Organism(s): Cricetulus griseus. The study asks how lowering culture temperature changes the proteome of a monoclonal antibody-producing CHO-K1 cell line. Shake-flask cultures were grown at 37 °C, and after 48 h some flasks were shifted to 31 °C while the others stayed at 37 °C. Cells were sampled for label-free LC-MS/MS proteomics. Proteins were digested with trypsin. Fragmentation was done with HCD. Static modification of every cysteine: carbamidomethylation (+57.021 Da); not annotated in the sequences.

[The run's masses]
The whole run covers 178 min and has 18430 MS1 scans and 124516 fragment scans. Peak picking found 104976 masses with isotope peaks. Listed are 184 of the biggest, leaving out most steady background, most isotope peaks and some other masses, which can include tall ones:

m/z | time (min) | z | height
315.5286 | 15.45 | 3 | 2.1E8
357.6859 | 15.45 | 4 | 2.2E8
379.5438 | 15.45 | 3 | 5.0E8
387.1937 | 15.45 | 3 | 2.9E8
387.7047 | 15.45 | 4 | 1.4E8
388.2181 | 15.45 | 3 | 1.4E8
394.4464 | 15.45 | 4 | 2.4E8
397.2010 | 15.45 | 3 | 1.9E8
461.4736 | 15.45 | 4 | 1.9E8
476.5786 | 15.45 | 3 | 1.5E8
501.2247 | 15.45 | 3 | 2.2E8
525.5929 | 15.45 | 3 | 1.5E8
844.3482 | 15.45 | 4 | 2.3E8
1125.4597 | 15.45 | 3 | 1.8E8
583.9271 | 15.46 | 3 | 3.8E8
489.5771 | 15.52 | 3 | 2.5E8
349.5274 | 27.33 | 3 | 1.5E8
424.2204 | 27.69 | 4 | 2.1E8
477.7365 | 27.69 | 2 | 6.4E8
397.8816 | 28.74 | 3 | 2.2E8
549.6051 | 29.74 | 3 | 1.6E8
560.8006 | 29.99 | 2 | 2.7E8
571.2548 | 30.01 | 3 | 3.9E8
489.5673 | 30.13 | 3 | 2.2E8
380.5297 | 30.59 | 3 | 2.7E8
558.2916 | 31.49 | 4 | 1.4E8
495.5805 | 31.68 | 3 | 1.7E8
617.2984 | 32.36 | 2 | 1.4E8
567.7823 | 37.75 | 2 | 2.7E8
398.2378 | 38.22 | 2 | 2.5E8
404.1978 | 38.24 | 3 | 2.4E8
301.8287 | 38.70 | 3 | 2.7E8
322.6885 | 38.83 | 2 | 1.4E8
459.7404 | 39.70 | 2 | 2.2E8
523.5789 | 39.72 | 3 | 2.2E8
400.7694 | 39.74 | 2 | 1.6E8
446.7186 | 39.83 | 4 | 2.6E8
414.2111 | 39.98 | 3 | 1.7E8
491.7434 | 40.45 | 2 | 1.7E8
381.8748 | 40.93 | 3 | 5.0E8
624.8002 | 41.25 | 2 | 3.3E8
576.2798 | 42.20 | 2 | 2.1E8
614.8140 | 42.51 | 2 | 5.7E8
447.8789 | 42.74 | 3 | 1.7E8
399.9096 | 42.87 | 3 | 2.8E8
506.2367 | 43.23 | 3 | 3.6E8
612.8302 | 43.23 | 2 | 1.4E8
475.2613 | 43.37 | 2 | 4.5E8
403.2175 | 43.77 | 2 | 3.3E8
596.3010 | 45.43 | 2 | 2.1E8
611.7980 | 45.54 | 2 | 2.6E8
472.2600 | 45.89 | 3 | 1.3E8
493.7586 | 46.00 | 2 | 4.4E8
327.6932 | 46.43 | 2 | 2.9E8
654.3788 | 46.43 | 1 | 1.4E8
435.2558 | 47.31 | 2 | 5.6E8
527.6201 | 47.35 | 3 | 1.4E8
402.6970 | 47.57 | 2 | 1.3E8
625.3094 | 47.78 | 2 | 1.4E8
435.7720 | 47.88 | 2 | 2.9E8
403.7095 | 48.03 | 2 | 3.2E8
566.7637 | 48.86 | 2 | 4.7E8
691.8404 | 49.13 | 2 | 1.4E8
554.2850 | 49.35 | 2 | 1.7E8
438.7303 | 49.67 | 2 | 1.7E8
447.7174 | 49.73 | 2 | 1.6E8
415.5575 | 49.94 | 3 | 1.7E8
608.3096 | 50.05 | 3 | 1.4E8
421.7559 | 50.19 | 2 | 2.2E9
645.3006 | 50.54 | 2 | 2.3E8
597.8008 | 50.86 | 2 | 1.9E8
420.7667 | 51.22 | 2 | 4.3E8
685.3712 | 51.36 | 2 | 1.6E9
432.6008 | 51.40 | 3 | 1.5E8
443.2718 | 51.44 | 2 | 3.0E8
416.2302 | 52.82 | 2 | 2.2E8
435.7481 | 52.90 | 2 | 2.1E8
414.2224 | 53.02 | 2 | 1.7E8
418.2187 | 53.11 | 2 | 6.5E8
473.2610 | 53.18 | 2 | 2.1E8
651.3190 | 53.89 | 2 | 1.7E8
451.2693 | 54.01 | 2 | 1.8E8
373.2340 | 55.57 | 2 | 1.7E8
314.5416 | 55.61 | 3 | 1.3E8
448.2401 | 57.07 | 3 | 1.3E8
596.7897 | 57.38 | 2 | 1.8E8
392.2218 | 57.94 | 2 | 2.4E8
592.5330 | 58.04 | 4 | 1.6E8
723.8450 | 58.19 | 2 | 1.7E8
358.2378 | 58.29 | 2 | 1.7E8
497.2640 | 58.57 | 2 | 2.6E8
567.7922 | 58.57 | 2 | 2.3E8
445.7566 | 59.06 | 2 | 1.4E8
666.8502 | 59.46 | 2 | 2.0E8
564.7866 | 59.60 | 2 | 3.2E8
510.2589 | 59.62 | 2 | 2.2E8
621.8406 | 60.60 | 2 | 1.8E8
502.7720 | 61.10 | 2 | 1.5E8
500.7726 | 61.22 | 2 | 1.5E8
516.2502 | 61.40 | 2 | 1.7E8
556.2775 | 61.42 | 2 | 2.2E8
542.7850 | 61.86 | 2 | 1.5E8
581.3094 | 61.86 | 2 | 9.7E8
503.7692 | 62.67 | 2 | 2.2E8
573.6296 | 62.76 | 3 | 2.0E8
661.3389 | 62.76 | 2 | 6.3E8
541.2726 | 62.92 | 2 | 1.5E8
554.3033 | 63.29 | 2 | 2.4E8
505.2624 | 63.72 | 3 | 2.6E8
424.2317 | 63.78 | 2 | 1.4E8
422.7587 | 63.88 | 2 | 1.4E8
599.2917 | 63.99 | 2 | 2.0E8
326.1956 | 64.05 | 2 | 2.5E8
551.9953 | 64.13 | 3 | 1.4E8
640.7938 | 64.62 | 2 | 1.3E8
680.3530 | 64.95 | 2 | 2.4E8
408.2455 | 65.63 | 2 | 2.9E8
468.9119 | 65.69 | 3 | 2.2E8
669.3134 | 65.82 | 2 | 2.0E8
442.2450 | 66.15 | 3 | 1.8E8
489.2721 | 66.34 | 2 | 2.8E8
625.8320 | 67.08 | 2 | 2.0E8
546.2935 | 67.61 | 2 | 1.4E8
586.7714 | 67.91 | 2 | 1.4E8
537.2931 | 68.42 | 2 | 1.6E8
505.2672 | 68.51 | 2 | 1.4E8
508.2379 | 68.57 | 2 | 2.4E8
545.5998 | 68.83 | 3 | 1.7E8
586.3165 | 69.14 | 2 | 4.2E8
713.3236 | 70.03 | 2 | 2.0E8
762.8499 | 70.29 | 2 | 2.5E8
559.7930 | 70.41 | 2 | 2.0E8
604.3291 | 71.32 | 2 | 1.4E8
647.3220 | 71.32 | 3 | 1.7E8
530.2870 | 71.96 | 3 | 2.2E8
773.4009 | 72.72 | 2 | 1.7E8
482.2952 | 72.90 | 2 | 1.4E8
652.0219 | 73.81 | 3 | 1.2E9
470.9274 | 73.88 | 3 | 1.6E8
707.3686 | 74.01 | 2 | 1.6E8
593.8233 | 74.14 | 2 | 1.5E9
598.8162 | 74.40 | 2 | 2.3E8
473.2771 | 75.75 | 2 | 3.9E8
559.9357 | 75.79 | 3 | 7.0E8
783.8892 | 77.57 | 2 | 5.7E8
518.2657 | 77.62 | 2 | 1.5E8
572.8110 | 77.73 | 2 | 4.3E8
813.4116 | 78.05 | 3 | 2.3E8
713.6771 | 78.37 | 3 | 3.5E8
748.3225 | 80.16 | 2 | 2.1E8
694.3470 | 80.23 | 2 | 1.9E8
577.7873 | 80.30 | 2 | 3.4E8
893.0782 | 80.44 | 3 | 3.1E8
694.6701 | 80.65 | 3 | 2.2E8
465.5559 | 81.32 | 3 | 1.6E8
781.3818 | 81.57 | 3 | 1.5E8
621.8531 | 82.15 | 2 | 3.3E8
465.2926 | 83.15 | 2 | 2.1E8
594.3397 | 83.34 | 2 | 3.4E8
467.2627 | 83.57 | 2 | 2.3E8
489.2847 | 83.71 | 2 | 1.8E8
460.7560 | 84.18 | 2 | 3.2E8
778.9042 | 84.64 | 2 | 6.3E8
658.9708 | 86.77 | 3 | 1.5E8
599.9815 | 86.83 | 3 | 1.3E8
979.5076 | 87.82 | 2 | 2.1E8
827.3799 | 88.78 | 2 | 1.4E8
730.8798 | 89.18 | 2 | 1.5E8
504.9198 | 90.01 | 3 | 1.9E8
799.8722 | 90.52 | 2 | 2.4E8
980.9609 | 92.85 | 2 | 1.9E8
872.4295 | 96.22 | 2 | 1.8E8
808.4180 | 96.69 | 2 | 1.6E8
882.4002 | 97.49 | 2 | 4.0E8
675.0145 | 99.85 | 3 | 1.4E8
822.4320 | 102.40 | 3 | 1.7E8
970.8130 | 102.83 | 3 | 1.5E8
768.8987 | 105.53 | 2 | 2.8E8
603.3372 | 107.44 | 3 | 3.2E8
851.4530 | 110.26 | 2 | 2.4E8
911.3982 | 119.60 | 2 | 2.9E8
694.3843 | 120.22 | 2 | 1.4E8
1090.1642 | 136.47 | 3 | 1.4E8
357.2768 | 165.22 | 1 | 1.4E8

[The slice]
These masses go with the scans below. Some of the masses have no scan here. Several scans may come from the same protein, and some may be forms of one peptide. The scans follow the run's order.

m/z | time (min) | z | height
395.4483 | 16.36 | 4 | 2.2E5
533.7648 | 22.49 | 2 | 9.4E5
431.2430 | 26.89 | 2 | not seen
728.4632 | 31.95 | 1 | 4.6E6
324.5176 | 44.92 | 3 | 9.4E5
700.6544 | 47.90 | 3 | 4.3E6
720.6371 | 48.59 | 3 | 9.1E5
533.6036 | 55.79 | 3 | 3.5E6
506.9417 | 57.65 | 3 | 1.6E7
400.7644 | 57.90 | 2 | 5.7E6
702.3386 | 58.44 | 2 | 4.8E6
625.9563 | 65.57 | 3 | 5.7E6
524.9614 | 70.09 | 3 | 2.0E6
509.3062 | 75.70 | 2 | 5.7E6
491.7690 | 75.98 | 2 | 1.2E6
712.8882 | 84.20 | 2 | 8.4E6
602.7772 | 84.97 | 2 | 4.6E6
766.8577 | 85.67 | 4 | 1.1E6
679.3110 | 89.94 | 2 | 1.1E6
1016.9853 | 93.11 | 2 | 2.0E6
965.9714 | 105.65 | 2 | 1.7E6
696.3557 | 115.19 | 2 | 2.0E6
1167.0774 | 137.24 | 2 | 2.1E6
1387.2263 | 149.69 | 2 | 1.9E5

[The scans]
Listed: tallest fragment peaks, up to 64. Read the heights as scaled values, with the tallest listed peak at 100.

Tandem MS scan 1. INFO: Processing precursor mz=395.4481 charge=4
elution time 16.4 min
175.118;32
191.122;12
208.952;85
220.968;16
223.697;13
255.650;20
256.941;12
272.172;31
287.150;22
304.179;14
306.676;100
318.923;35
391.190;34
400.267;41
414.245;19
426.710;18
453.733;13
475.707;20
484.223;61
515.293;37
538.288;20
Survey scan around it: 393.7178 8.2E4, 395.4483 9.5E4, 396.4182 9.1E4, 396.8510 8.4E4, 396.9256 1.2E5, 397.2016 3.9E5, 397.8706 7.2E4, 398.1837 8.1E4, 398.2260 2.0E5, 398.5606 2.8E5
Assignments:
175.118  y1
272.172  y2
287.150  b2-NH3
304.179  b2
306.676  y5++
391.190  b6++
400.267  y3
426.710  b7++
475.707  b8-NH3++
484.223  b8++
515.293  y4
538.288  b4
Hits:
- FRPHQDADPDKPR (0.99)
From: hyaluronoglucosaminidase (H671_3g8843, A0A061IFA6)

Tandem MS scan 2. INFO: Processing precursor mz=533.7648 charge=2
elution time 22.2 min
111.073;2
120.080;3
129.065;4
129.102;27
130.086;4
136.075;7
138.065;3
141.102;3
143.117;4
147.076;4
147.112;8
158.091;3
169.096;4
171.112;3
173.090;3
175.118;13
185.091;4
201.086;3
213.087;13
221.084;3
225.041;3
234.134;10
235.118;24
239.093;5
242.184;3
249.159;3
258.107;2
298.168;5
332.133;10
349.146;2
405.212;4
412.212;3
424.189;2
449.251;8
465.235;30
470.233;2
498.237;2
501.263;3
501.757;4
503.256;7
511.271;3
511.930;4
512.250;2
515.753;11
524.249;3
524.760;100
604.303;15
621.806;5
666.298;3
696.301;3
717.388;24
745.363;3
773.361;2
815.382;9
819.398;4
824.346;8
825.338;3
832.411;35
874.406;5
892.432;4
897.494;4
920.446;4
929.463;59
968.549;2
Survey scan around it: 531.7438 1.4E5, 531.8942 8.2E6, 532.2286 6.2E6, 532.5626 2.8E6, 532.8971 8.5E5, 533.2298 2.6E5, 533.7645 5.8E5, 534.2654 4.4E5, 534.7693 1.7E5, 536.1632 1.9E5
Assignments:
158.091  y1-NH3
173.090  int TA
175.118  y1
185.091  int PD-CO
213.087  int PD
235.118  b2
258.107  int QE
332.133  b3-H2O
465.235  y8++
503.256  y4
524.760  precursor-H2O++
604.303  y5
717.388  y6
745.363  b7-H2O
815.382  y7-NH3
832.411  y7
874.406  b8-H2O
929.463  y8
Hits:
- HPDITAQER (0.99)
From: Terpene cyclase/mutase family member (Lss, G3H8Y0)

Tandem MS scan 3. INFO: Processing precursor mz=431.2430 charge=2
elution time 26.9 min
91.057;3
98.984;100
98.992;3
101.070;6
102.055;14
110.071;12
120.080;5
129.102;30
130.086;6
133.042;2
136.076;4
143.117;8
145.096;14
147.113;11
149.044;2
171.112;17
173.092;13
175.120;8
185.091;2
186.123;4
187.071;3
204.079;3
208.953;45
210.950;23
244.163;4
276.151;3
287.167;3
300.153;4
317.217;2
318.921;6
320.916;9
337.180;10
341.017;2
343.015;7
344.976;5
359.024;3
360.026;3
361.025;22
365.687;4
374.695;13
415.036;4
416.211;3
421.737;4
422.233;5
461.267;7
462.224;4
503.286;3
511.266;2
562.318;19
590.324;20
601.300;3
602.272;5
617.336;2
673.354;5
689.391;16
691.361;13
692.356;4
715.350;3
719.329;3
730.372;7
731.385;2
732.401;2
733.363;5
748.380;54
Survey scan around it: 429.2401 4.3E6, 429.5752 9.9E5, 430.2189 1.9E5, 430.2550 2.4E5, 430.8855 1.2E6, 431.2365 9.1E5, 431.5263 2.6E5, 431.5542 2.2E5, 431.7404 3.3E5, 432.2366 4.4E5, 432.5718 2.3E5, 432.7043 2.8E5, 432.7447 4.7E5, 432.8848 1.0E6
Assignments:
101.070  Imm-Q
145.096  a2
173.092  b2
175.120  y1
244.163  a3
422.233  precursor-H2O++
590.324  y5
689.391  y6
Hits:
- TAVSSQLR (0.90)
From: UDP-glucose:glycoprotein glucosyltransferase 1 (Uggt1, A0A9J7EYJ7)

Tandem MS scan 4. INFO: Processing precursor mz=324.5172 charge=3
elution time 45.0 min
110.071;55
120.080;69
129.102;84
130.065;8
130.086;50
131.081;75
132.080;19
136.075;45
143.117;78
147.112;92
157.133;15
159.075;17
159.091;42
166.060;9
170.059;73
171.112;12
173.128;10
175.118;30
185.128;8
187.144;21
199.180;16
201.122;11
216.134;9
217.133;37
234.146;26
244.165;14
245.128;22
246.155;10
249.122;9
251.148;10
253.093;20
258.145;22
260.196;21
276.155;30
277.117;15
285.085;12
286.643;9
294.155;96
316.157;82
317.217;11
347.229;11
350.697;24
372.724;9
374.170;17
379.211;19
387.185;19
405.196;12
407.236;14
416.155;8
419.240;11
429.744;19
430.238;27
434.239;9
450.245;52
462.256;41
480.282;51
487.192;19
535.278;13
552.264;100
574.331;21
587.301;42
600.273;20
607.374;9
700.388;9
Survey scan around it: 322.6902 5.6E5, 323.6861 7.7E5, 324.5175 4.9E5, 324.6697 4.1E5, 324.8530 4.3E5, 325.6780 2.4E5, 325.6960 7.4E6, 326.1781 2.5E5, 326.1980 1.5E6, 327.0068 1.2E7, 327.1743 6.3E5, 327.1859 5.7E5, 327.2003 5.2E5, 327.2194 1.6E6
Assignments:
110.071  Imm-H
120.080  Imm-F
131.081  a2
159.075  b2
175.118  y1
244.165  a3
294.155  y5++
350.697  y6++
379.211  y3
407.236  y7++
434.239  y8-NH3++
450.245  y4
587.301  y5
700.388  y6
Hits:
- SALLHAGFR (0.99)
From: tRNA (guanine(26)-N(2))-dimethyltransferase (H671_3g9520, A0A061IFK6)

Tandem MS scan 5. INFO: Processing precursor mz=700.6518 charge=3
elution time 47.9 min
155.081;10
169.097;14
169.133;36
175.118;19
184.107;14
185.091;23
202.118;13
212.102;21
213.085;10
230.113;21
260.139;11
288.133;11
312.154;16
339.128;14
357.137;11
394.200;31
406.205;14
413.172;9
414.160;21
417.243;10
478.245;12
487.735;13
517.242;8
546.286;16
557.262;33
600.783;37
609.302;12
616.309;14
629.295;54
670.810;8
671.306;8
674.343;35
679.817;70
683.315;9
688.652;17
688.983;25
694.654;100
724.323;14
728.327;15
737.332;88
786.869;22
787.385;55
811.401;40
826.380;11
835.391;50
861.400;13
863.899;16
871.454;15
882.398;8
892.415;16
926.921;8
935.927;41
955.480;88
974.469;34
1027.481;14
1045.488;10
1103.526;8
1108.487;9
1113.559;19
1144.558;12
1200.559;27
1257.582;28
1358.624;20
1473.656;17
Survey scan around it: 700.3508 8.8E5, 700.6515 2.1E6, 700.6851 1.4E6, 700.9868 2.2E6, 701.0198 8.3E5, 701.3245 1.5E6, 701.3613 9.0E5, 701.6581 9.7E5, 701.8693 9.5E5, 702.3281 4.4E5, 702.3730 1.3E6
Assignments:
155.081  int GP
175.118  y1
202.118  a2
212.102  b2-H2O
213.085  b2-NH3
230.113  b2
312.154  int PVD
357.137  b4-NH3
406.205  y6++
413.172  b5-H2O
414.160  b5-NH3
417.243  y3
487.735  y7++
546.286  y4
600.783  y9++
609.302  b7-H2O
629.295  y10++
670.810  y11-H2O++
671.306  y11-NH3++
674.343  y5
679.817  y11++
694.654  precursor-H2O+++
724.323  b8-H2O
728.327  y12-H2O++
737.332  y12++
786.869  y13++
811.401  y6
826.380  y14-H2O++
835.391  y14++
863.899  y15++
882.398  b10-H2O
892.415  y16++
926.921  y17-H2O++
935.927  y17++
974.469  y7
1108.487  b12-H2O
1200.559  y9
1257.582  y10
1358.624  y11
1473.656  y12
Hits:
- QTSGGPVDTGPEYHQELER (0.90)
From: ATP synthase peripheral stalk subunit F6, mitochondrial (I79_011928, G3HMG7)
Probable co-eluting peptide: VKDMAAPGTSSVPAPTAGNAEK [z=3] - b6 616.309, y10 955.480, b11 1045.488, b12 1144.558

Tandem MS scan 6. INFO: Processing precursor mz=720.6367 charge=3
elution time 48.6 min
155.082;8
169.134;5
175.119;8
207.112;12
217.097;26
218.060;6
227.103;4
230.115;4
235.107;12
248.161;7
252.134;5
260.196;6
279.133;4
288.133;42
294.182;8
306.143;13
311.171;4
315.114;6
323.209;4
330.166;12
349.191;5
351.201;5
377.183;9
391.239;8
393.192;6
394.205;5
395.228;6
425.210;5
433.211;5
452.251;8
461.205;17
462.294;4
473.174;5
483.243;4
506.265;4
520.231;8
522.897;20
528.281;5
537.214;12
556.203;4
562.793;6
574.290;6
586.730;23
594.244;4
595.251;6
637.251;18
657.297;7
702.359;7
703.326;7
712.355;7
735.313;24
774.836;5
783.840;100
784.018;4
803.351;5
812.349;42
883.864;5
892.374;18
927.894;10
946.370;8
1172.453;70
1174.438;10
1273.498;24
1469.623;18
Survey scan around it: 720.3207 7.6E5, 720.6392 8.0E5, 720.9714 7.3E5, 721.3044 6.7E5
Assignments:
155.082  int GP
175.119  y1
207.112  a2
217.097  b2-H2O
218.060  int CG
227.103  int PE
230.115  int SAA
235.107  b2
252.134  int GPP
288.133  b3-H2O
294.182  int PPV
306.143  b3
315.114  int CGP
351.201  int GPPV
377.183  b4
395.228  int PPVT
520.231  y4
537.214  b5
586.730  y9++
594.244  b6
637.251  y10++
657.297  y5
735.313  y12++
774.836  y13-H2O++
783.840  y13++
803.351  y14-H2O++
812.349  y14++
883.864  y15-NH3++
892.374  y15++
927.894  y16++
946.370  y7
1172.453  y9
1273.498  y10
1469.623  y12
Hits:
- FSAACGPPVTPECEHCGQR (0.99)
From: tRNA (guanine(26)-N(2))-dimethyltransferase (H671_3g9520, A0A061IFK6)

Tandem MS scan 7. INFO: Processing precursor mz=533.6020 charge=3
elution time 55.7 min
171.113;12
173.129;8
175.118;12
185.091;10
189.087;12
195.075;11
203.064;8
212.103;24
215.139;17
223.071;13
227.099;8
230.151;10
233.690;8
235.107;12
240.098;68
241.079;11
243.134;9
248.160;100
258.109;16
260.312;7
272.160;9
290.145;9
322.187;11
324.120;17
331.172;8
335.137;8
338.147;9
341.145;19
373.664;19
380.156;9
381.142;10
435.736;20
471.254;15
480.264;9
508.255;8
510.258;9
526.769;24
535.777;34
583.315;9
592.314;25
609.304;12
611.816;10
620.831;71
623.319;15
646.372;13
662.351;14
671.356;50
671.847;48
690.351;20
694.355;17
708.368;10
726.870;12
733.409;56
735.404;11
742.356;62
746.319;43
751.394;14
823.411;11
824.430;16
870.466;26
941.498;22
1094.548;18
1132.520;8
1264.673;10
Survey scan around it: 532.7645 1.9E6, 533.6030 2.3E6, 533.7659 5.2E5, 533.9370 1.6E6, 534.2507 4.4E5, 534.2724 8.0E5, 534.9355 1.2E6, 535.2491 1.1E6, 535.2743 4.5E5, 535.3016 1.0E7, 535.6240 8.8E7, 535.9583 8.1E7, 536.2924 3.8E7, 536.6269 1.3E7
Assignments:
171.113  int GL
215.139  int LE-CO
230.151  y2-H2O
240.098  b2-H2O
241.079  b2-NH3
243.134  int LE
248.160  y2
258.109  b2
272.160  int TGL
338.147  int EAH
341.145  b3-H2O
435.736  y8++
471.254  y9++
526.769  y10-H2O++
535.777  y10++
583.315  y11-H2O++
592.314  y11++
611.816  y12-H2O++
620.831  y12++
646.372  y6
662.351  y13-H2O++
671.356  y13++
726.870  y14-NH3++
733.409  y7
870.466  y8
941.498  y9
Hits:
- EQTGLEAHSLGLDTK (0.99)
From: Terpene cyclase/mutase family member (Lss, G3H8Y0)

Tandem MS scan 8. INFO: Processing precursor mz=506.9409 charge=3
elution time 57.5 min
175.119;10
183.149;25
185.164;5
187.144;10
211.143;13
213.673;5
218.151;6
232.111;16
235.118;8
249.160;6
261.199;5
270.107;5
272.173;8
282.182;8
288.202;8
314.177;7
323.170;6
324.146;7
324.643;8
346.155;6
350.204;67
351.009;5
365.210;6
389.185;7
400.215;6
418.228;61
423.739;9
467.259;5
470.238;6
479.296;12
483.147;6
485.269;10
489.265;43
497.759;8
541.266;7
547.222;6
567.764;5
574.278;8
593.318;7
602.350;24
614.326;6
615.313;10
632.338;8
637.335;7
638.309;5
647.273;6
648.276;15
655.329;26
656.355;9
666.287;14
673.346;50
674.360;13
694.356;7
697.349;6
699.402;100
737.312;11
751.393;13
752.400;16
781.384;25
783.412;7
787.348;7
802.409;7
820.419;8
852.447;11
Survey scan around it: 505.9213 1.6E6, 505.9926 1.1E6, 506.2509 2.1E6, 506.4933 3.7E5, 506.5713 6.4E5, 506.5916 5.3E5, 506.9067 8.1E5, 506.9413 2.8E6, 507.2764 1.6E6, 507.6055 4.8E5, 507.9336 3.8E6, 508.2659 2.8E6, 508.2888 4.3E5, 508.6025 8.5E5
Assignments:
175.119  y1
350.204  y6++
423.739  y7++
489.265  y4
602.350  y5
638.309  y11-NH3++
673.346  b6
694.356  y12-H2O++
699.402  y6
802.409  b7-H2O
820.419  b7
Hits:
- IISFDPFPLGWAR (0.70)
From: WD repeat-containing protein on Y chromosome (Efcab8, A0A9J7GZ61), if the peptide is right

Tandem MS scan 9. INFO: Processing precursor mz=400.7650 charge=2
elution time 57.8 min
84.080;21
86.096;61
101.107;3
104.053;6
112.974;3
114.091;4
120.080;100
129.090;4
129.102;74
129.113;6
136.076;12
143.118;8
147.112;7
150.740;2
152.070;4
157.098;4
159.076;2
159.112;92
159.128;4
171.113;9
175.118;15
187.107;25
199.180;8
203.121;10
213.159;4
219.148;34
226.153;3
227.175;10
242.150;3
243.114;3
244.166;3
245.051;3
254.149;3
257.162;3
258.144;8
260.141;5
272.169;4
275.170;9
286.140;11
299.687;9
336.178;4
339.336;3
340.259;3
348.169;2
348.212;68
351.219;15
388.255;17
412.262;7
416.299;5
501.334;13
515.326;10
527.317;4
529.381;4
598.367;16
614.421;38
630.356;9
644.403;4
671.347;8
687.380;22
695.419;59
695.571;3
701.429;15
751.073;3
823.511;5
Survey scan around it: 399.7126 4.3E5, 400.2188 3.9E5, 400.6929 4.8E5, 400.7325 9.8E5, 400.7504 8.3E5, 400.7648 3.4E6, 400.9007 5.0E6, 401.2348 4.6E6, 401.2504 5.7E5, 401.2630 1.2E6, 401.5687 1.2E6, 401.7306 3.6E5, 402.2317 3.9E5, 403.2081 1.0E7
Assignments:
84.080  Imm-K-NH3
86.096  Imm-L/I
101.107  Imm-K
129.102  y1-H2O
147.112  y1
159.112  a2
187.107  b2
257.162  y2-H2O
258.144  y2-NH3
275.170  y2
340.259  int LLL
388.255  y3
501.334  y4
614.421  y5
Hits:
- SVLLLQK (0.98)
From: Terpene cyclase/mutase family member (Lss, G3H8Y0)

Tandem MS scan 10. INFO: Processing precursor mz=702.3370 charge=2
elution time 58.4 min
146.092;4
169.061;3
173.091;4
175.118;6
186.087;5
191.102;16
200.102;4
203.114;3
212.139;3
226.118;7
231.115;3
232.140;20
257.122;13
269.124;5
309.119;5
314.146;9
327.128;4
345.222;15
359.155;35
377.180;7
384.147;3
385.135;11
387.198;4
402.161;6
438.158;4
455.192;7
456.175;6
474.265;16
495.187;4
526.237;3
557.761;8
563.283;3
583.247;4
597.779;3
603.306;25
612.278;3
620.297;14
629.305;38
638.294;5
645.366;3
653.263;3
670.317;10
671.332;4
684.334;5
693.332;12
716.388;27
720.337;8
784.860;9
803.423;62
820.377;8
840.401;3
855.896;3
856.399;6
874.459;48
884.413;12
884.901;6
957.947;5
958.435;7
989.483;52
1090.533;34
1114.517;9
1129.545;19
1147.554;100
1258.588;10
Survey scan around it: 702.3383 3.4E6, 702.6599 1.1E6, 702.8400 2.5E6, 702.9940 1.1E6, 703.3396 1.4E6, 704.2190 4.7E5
Assignments:
175.118  y1
186.087  int QG
200.102  int AQ
232.140  y2
257.122  b3
314.146  b4
345.222  y3
402.161  int QGTD
474.265  y4
583.247  b7-H2O
603.306  y5
629.305  y12-H2O++
693.332  precursor-H2O++
716.388  y6
803.423  y7
874.459  y8
989.483  y9
1090.533  y10
1129.545  y11-H2O
1147.554  y11
1258.588  y12-NH3
Hits:
- GAQGTDASLEELGR (0.99)
From: Stomatin-like protein 2, mitochondrial (Stoml2, A0A9J7FG60)

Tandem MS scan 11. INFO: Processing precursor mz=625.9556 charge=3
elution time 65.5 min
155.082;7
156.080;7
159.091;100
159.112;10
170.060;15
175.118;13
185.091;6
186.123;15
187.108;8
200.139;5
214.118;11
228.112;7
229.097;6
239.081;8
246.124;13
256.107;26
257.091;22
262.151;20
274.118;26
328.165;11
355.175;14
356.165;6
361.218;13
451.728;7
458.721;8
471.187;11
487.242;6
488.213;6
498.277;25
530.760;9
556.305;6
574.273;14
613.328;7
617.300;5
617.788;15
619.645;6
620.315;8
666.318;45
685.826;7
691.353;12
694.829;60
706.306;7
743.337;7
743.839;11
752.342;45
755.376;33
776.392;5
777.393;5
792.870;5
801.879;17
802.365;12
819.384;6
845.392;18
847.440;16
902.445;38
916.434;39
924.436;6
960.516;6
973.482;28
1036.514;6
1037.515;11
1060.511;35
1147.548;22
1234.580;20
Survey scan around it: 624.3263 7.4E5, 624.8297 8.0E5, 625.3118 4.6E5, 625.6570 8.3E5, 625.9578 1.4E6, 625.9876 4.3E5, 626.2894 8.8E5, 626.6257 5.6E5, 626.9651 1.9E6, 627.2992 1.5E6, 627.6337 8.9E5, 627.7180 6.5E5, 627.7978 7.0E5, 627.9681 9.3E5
Assignments:
155.082  int GP
159.091  Imm-W
159.112  int SV-CO
175.118  y1
185.091  int PS
187.108  int SV
246.124  a2
256.107  b2-H2O
262.151  y2
274.118  b2
355.175  b3-H2O
361.218  y3
451.728  y7++
487.242  y8++
488.213  b4
498.277  y4
530.760  y9++
574.273  y10++
617.788  y11++
666.318  y12++
685.826  y13-H2O++
694.829  y13++
743.337  y14-H2O++
743.839  y14-H2O++ M+1
752.342  y14++
755.376  y6
792.870  y15-H2O++
801.879  y15++
845.392  y16++
902.445  y7
973.482  y8
1060.511  y9
1147.548  y10
1234.580  y11
Hits:
- WSVDGPSSSAFQEHVSR (0.99)
From: Terpene cyclase/mutase family member (Lss, G3H8Y0)
Probable co-eluting peptide: NVLM(+15.99)YGPPGTGK [z=2] - b2 214.118, y6 556.305, y7 613.328, y8 776.392, y10 1036.514

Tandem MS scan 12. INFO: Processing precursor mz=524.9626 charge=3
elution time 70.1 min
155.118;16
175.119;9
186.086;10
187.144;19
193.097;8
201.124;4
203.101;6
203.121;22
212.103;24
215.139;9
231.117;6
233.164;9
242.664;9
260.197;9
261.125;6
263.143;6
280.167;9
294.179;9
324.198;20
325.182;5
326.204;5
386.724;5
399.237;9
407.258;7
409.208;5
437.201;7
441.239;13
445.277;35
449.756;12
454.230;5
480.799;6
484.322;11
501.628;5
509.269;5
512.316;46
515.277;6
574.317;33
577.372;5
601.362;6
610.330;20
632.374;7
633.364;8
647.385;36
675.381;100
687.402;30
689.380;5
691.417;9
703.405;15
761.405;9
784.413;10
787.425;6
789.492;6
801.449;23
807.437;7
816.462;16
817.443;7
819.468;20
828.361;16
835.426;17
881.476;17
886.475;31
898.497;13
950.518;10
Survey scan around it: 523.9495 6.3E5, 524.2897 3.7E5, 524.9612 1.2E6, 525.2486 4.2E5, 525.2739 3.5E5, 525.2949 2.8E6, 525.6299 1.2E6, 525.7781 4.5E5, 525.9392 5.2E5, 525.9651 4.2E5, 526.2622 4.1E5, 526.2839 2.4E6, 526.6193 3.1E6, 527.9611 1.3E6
Assignments:
186.086  int GQ
212.103  int PN
260.197  y2
261.125  int YP
386.724  b6++
399.237  b3
441.239  y8-NH3++
445.277  y4
449.756  y8++
454.230  int PNLE
484.322  a4
512.316  b4
574.317  y5
647.385  a5
675.381  b5
687.402  y6
784.413  y7-NH3
801.449  y7
881.476  y8-NH3
886.475  b7
898.497  y8
Hits:
- LRELYPNLEGQLK (0.99)
From: UDP-glucose:glycoprotein glucosyltransferase 1 (Uggt1, A0A9J7EYJ7)

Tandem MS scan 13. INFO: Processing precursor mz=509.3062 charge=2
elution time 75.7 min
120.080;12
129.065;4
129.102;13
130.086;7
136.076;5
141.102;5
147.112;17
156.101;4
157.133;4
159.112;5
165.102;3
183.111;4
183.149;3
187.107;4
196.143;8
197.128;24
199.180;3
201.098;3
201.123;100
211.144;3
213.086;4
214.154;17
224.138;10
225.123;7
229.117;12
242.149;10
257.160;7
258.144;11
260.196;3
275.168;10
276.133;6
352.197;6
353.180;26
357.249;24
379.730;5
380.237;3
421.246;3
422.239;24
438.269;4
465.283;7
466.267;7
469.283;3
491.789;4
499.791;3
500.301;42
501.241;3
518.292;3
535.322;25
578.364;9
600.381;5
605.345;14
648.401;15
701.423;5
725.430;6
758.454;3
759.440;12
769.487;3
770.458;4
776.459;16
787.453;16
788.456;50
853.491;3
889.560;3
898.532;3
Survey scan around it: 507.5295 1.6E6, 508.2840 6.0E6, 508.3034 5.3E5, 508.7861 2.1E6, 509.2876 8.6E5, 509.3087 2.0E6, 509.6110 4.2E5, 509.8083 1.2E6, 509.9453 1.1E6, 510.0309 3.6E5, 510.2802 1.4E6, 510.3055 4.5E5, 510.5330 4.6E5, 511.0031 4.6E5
Assignments:
120.080  Imm-F
129.102  y1-H2O
130.086  y1-NH3
147.112  y1
214.154  a2
224.138  b2-H2O
225.123  b2-NH3
242.149  b2
257.160  y2-H2O
258.144  y2-NH3
275.168  y2
276.133  int FQ
352.197  b3-H2O
353.180  b3-NH3
422.239  y3
465.283  b4-H2O
466.267  b4-NH3
500.301  precursor-H2O++
518.292  y4-NH3
535.322  y4
578.364  b5-H2O
648.401  y5
725.430  b6-H2O
759.440  y6-NH3
776.459  y6
853.491  b7-H2O
889.560  y7
Hits:
- QLQILFQK (0.99)
From: UDP-glucose:glycoprotein glucosyltransferase 1 (Uggt1, A0A9J7EYJ7)

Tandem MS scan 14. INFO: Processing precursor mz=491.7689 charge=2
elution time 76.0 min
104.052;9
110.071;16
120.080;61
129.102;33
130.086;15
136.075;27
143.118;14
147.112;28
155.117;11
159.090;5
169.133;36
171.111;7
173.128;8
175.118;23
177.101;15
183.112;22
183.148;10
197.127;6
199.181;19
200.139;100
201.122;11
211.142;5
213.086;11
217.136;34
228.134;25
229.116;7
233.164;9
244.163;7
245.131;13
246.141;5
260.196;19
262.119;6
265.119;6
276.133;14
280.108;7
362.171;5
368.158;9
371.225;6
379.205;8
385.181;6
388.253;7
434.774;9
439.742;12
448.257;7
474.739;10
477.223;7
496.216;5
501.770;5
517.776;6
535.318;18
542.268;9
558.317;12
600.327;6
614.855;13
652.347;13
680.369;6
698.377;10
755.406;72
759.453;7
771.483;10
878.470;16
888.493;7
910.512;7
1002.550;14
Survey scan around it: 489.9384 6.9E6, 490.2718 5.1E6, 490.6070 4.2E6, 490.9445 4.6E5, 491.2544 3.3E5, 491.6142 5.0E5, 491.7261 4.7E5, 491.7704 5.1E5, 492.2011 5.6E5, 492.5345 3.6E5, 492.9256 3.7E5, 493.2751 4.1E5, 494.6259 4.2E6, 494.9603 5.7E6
Assignments:
120.080  Imm-F
129.102  y1-H2O
130.086  y1-NH3
136.075  Imm-Y
143.118  int LG-CO
147.112  y1
171.111  int LG
200.139  a2
228.134  b2
260.196  y2
276.133  int FQ
368.158  int GYF
371.225  y3-NH3
388.253  y3
496.216  int GYFQ
535.318  y4
698.377  y5
755.406  y6
Hits:
- NLGYFQLK (0.99)
From: UDP-glucose:glycoprotein glucosyltransferase 1 (Uggt1, A0A9J7EYJ7)

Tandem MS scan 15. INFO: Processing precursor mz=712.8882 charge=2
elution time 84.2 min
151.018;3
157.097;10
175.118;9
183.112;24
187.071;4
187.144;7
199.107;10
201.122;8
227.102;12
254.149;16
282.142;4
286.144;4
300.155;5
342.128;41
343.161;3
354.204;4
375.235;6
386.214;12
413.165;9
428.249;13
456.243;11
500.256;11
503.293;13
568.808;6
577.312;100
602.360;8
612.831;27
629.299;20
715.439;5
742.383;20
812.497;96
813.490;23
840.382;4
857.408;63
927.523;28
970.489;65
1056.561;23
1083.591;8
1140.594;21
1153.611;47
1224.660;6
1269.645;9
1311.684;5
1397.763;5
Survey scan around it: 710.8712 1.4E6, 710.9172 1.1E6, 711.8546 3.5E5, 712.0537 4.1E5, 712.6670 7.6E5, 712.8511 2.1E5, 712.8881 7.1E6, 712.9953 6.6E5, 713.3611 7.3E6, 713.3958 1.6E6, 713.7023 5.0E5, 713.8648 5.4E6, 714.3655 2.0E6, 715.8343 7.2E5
Assignments:
175.118  y1
183.112  b2-H2O
199.107  int PE-CO
201.122  b2
227.102  int PE
254.149  b3-H2O
342.128  int PED
375.235  y3
413.165  int APED
428.249  int LVQS
503.293  y4
577.312  y10++
602.360  y5
612.831  y11++
715.439  y6
812.497  y7
927.523  y8
1056.561  y9
1153.611  y10
1224.660  y11
1311.684  y12
Hits:
- LSAPEDPLVQSLR (0.99)
From: Terpene cyclase/mutase family member (Lss, G3H8Y0)
Probable co-eluting peptide: GVEGLIDIENPNR [z=2] - b2 157.097, b4 343.161, y3 386.214, b5 456.243, y4 500.256, y5 629.299, y6 742.383, y7 857.408, y8 970.489, y10 1140.594, y11 1269.645

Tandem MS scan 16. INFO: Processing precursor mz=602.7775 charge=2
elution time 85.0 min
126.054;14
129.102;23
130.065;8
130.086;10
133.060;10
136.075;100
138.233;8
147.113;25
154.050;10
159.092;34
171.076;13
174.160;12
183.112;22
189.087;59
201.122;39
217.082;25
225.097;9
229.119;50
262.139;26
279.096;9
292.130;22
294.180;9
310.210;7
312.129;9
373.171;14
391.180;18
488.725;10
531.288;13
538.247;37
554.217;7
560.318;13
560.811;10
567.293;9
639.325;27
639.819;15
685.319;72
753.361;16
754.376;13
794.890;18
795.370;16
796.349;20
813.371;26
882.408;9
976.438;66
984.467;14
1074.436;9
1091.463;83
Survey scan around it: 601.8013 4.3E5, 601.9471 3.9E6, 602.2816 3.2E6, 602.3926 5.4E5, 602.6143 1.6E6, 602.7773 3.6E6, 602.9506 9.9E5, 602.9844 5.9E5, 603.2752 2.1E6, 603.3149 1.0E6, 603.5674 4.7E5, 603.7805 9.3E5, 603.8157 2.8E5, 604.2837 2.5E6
Assignments:
129.102  y1-H2O
130.086  y1-NH3
136.075  Imm-Y
147.113  y1
201.122  a2
229.119  b2
262.139  y2
279.096  int DY
292.130  int YQ
373.171  y3-H2O
391.180  y3
488.725  y7++
538.247  y4
685.319  y5
795.370  y6-H2O
796.349  y6-NH3
813.371  y6
976.438  y7
1074.436  y8-NH3
1091.463  y8
Hits:
- IDYQFFEDK (0.99)
From: UDP-glucose:glycoprotein glucosyltransferase 1 (Uggt1, A0A9J7EYJ7)

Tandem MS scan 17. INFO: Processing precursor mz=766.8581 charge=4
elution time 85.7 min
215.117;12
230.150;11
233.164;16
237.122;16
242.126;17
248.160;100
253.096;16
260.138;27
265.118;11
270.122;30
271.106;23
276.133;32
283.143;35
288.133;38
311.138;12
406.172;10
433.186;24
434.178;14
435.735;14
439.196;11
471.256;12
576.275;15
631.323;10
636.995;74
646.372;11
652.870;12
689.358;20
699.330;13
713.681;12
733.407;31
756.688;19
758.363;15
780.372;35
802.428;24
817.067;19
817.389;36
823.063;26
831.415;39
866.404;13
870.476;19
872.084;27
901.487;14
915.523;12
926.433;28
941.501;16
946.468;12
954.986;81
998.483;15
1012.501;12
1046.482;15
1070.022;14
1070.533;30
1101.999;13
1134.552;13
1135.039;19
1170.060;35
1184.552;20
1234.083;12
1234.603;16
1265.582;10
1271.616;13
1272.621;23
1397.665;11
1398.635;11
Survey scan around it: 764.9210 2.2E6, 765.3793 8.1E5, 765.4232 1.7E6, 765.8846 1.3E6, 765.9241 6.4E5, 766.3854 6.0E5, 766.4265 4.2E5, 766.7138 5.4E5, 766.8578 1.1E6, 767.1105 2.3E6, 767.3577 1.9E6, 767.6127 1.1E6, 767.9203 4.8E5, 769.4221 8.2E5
Compared with scan 7, this peptide measures about 1465.62 Da heavier. Recurring here: that scan's y2, y6, y7, y8, y8++, y9 and y9++.
Assignments:
230.150  y2-H2O
237.122  int TY-CO
248.160  y2
260.138  a2
265.118  int TY
270.122  b2-H2O
276.133  int FQ
283.143  int YF-CO
288.133  b2
311.138  int YF
433.186  b3-H2O
435.735  y8++
439.196  int YFQ
471.256  y9++
636.995  y18+++
646.372  y6
713.681  y20+++
733.407  y7
756.688  y21+++
780.372  y22+++
823.063  y23+++
870.476  y8
872.084  y24+++
926.433  y25+++
941.501  y9
946.468  y18-NH3++
954.986  y18++
1012.501  y19++
1070.022  y20++
1070.533  y10
1134.552  y21++
1170.060  y22++
1234.083  y23++
Hits:
- WTYFQAEDDPGREQTGLEAHSLGLDTK (0.99)
From: Terpene cyclase/mutase family member (Lss, G3H8Y0)

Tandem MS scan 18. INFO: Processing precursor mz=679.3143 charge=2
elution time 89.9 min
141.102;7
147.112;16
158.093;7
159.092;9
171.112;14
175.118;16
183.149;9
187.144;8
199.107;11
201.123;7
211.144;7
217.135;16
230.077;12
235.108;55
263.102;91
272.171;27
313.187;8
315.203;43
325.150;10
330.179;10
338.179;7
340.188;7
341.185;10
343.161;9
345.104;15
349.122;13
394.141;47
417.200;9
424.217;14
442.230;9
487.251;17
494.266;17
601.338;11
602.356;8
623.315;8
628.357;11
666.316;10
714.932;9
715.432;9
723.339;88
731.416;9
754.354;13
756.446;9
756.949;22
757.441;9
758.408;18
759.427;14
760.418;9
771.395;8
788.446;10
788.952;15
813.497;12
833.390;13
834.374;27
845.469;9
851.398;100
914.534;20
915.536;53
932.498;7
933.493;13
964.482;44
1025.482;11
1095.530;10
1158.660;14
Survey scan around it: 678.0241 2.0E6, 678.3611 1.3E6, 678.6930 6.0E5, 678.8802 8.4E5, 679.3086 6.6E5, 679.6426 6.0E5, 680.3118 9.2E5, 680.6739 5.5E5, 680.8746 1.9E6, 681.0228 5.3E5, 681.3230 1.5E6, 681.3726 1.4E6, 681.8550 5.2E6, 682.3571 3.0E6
Assignments:
158.093  y1-NH3
175.118  y1
230.077  int GGD
235.108  a2
263.102  b2
325.150  y6-NH3++
330.179  y3-NH3
394.141  b3
417.200  y8-H2O++
494.266  y4
666.316  y6
723.339  y7
833.390  y8-H2O
834.374  y8-NH3
851.398  y8
964.482  y9
1095.530  y10
Hits:
- DFMIQGGDFTAR (0.99)
From: Peptidyl-prolyl cis-trans isomerase (Ppic, A0A8C2QEK9)

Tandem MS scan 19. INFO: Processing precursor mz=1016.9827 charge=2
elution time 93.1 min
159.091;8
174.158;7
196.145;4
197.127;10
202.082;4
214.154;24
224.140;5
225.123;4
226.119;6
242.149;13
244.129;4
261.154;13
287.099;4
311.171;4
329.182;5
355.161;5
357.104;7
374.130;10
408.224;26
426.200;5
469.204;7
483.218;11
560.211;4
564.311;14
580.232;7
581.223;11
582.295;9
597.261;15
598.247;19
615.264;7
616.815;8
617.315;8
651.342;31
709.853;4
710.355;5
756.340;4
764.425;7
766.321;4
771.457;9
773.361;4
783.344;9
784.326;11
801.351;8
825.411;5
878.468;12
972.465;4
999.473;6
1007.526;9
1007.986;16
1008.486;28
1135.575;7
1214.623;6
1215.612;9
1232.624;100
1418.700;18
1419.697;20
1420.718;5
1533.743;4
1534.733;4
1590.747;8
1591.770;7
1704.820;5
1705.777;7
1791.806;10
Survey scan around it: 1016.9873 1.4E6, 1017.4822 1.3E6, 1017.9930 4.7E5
Assignments:
159.091  Imm-W
202.082  int SN
214.154  a2
224.140  b2-H2O
225.123  b2-NH3
226.119  int PQ
242.149  b2
244.129  y2-NH3
261.154  y2
287.099  int NGD
311.171  b3-H2O
329.182  b3
355.161  int PQE
374.130  int SNGD
408.224  y3
426.200  b4-NH3
469.204  int PQEN
483.218  b5-NH3
564.311  y5
597.261  b6-H2O
598.247  b6-NH3
615.264  b6
616.815  y11++
617.315  y11++ M+1
651.342  y6
709.853  y12++
710.355  y12++ M+1
764.425  y7
783.344  b7-H2O
784.326  b7-NH3
801.351  b7
878.468  y8
1007.526  y9
1007.986  precursor-H2O++
1008.486  precursor-NH3++
1135.575  y10
1214.623  y11-H2O
1215.612  y11-NH3
1232.624  y11
1418.700  y12
1419.697  y12 M+1
1533.743  y13
1590.747  y14
1791.806  y16
Hits:
- QLSNGDWPQENISGVFNK (0.99)
From: Terpene cyclase/mutase family member (Lss, G3H8Y0)

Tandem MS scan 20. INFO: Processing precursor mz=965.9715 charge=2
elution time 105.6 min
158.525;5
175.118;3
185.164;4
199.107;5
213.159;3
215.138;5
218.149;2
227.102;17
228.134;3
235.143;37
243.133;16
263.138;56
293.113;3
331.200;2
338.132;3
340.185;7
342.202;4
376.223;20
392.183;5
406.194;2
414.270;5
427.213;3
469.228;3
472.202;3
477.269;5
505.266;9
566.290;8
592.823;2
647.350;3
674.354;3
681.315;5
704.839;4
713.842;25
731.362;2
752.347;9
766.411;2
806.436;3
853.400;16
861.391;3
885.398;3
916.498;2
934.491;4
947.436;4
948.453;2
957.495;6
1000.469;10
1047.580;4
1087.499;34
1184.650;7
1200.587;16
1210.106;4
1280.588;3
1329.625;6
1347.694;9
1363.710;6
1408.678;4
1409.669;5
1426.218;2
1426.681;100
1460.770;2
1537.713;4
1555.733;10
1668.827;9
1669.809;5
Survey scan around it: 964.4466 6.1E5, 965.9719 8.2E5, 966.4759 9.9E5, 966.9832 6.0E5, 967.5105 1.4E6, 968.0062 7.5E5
Assignments:
185.164  int VL-CO
199.107  int EP-CO
213.159  int VL
215.138  int LE-CO
218.149  y2
227.102  int EP
235.143  a2
243.133  int LE
263.138  b2
340.185  int LEP
342.202  int VLE
376.223  b3
469.228  int LEPE
477.269  a4
505.266  b4
566.290  y5
681.315  y6
704.839  y13-H2O++
713.842  y13++
731.362  b6
752.347  y7
853.400  y8
1000.469  y9
1087.499  y10
1200.587  y11
1329.625  y12
1408.678  y13-H2O
1409.669  y13-NH3
1426.681  y13
1537.713  y14-H2O
1555.733  y14
1668.827  y15
Hits:
- YVLEPEISFTADNSFAK (0.99)
From: UDP-glucose:glycoprotein glucosyltransferase 1 (Uggt1, A0A9J7EYJ7)

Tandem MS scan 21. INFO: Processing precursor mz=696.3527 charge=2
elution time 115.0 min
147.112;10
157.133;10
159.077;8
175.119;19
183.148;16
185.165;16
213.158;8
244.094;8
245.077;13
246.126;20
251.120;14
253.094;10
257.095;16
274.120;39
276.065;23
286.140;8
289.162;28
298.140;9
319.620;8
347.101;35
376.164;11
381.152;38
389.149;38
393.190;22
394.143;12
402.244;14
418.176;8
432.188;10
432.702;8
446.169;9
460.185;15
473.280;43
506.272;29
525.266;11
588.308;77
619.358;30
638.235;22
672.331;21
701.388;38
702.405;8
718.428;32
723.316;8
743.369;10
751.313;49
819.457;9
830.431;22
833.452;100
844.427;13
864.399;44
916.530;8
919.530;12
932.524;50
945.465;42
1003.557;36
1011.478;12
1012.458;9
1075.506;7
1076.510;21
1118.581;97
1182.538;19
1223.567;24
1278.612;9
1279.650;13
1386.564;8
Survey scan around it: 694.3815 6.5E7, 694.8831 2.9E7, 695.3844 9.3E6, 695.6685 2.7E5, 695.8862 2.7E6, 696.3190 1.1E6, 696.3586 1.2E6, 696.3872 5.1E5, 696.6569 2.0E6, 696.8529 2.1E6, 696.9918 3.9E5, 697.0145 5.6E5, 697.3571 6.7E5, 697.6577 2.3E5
Assignments:
175.119  y1
185.165  int VL-CO
213.158  int VL
246.126  a2
274.120  b2
276.065  int CD
286.140  int DAV
347.101  int CDA
376.164  y3-NH3
389.149  b3
393.190  y3
432.188  a4
446.169  int CDAV
460.185  b4
506.272  y4
619.358  y5
718.428  y6
833.452  y7
932.524  y8
1003.557  y9
1118.581  y10
1278.612  y11
Hits:
- LCDAVDVLLSMR (0.99)
From: Terpene cyclase/mutase family member (Lss, G3H8Y0)
Probable co-eluting peptide: DHQPCIIFMDEIDAIGGR [z=3] - b2 253.094, y3 289.162, b3 381.152, y4 402.244, y5 473.280, y6 588.308, b5 638.235, y7 701.388, b6 751.313, y8 830.431, b7 864.399, y9 945.465, y11 1223.567

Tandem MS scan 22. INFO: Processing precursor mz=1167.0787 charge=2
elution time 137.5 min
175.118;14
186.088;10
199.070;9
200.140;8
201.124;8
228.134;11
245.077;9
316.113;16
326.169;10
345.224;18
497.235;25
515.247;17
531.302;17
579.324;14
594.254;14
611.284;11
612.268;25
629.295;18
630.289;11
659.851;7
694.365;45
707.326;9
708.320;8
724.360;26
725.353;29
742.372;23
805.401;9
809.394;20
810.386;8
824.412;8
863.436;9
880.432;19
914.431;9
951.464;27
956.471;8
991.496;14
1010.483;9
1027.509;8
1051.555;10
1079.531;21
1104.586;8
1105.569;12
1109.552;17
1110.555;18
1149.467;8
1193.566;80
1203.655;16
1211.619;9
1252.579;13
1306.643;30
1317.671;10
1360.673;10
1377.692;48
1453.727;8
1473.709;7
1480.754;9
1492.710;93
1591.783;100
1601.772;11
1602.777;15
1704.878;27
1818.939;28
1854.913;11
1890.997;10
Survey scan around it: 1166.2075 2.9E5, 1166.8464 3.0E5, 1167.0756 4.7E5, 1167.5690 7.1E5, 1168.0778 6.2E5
Assignments:
175.118  y1
186.088  int NA
199.070  b2-H2O
200.140  int LN-CO
201.124  int SL
228.134  int LN
345.224  y3
497.235  b5-H2O
515.247  b5
531.302  y4
611.284  b6-H2O
612.268  b6-NH3
629.295  b6
694.365  y5
724.360  b7-H2O
725.353  b7-NH3
742.372  b7
809.394  y6
824.412  b8-NH3
880.432  y7
951.464  y8
956.471  b9
1010.483  b10-NH3
1027.509  b10
1079.531  y9
1193.566  y10
1306.643  y11
1360.673  y12-NH3
1377.692  y12
1453.727  b14
1492.710  y13
1591.783  y14
1704.878  y15
1818.939  y16
Hits:
- ESLNANIVDAINQAADYWGIR (0.99)
From: Stomatin-like protein 2, mitochondrial (Stoml2, A0A9J7FG60)

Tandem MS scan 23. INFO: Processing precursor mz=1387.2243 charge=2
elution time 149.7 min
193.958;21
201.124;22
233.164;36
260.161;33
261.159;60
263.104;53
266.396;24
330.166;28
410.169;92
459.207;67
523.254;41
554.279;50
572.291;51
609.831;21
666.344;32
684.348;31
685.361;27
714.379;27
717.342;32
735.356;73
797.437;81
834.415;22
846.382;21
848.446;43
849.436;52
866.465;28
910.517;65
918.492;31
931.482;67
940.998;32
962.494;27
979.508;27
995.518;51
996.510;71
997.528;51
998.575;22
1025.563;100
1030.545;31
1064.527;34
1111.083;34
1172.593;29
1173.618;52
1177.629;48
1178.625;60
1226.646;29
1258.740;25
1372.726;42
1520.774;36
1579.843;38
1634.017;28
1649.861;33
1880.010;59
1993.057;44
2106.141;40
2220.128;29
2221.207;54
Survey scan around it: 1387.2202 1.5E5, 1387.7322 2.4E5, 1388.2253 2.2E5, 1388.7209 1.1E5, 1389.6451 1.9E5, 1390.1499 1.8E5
Assignments:
201.124  b2
260.161  y3
330.166  b3
410.169  int DFF
459.207  b4
523.254  int IDFF
554.279  b5-H2O
572.291  b5
717.342  b6-H2O
735.356  b6
848.446  b7
866.465  b15-H2O++
931.482  b16-NH3++
995.518  b8
1064.527  b9-H2O
1177.629  b10-H2O
1178.625  b10-H2O M+1
Hits:
- SLEEIYLFSLPIKESEIIDFFLGA (0.90)
From: Small ribosomal subunit protein uS5 (RPS2, P46791)

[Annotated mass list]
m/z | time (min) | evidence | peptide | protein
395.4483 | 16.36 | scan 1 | FRPHQDADPDKPR | hyaluronoglucosaminidase (A0A061IFA6)
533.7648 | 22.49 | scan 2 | HPDITAQER | Lss
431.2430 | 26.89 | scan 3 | TAVSSQLR | Uggt1
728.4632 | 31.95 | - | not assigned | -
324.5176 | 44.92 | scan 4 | SALLHAGFR | tRNA (guanine(26)-N(2))-dimethyltransferase (A0A061IFK6)
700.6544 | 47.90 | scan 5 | QTSGGPVDTGPEYHQELER | ATP synthase peripheral stalk subunit F6, mitochondrial (G3HMG7)
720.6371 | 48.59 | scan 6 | FSAACGPPVTPECEHCGQR | tRNA (guanine(26)-N(2))-dimethyltransferase (A0A061IFK6)
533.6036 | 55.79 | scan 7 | EQTGLEAHSLGLDTK | Lss
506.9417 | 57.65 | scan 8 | IISFDPFPLGWAR (uncertain) | Efcab8, if the peptide is right
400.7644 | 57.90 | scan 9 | SVLLLQK | Lss
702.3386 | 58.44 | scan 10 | GAQGTDASLEELGR | Stoml2
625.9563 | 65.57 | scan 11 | WSVDGPSSSAFQEHVSR | Lss
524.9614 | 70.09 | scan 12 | LRELYPNLEGQLK | Uggt1
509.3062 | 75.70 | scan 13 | QLQILFQK | Uggt1
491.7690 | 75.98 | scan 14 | NLGYFQLK | Uggt1
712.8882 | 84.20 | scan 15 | LSAPEDPLVQSLR | Lss
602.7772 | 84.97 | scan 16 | IDYQFFEDK | Uggt1
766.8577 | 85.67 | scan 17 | WTYFQAEDDPGREQTGLEAHSLGLDTK | Lss
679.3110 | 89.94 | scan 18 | DFMIQGGDFTAR | Ppic
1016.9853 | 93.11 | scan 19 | QLSNGDWPQENISGVFNK | Lss
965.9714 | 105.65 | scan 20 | YVLEPEISFTADNSFAK | Uggt1
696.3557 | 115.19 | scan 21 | LCDAVDVLLSMR | Lss
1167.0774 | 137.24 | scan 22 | ESLNANIVDAINQAADYWGIR | Stoml2
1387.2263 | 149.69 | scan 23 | SLEEIYLFSLPIKESEIIDFFLGA | RPS2

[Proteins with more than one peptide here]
- Scans 2, 7, 9, 11, 15, 17, 19 and 21: 8 peptides of Terpene cyclase/mutase family member (Lss, G3H8Y0). These scans cover residues 37-63, 250-262, 350-366, 465-471, 485-496, 666-674 and 683-700 of its 734 residues.
- Scans 3, 12, 13, 14, 16 and 20: 6 peptides of UDP-glucose:glycoprotein glucosyltransferase 1 (Uggt1, A0A9J7EYJ7). These scans cover residues 300-312, 373-380, 974-982, 1049-1065, 1160-1167 and 1532-1539 of its 1555 residues.
- Scans 4 and 6: 2 peptides of tRNA (guanine(26)-N(2))-dimethyltransferase (H671_3g9520, A0A061IFK6). These scans cover residues 335-353 and 436-444 of its 746 residues.
- Scans 10 and 22: 2 peptides of Stomatin-like protein 2, mitochondrial (Stoml2, A0A9J7FG60). These scans cover residues 151-171 and 336-349 of its 353 residues.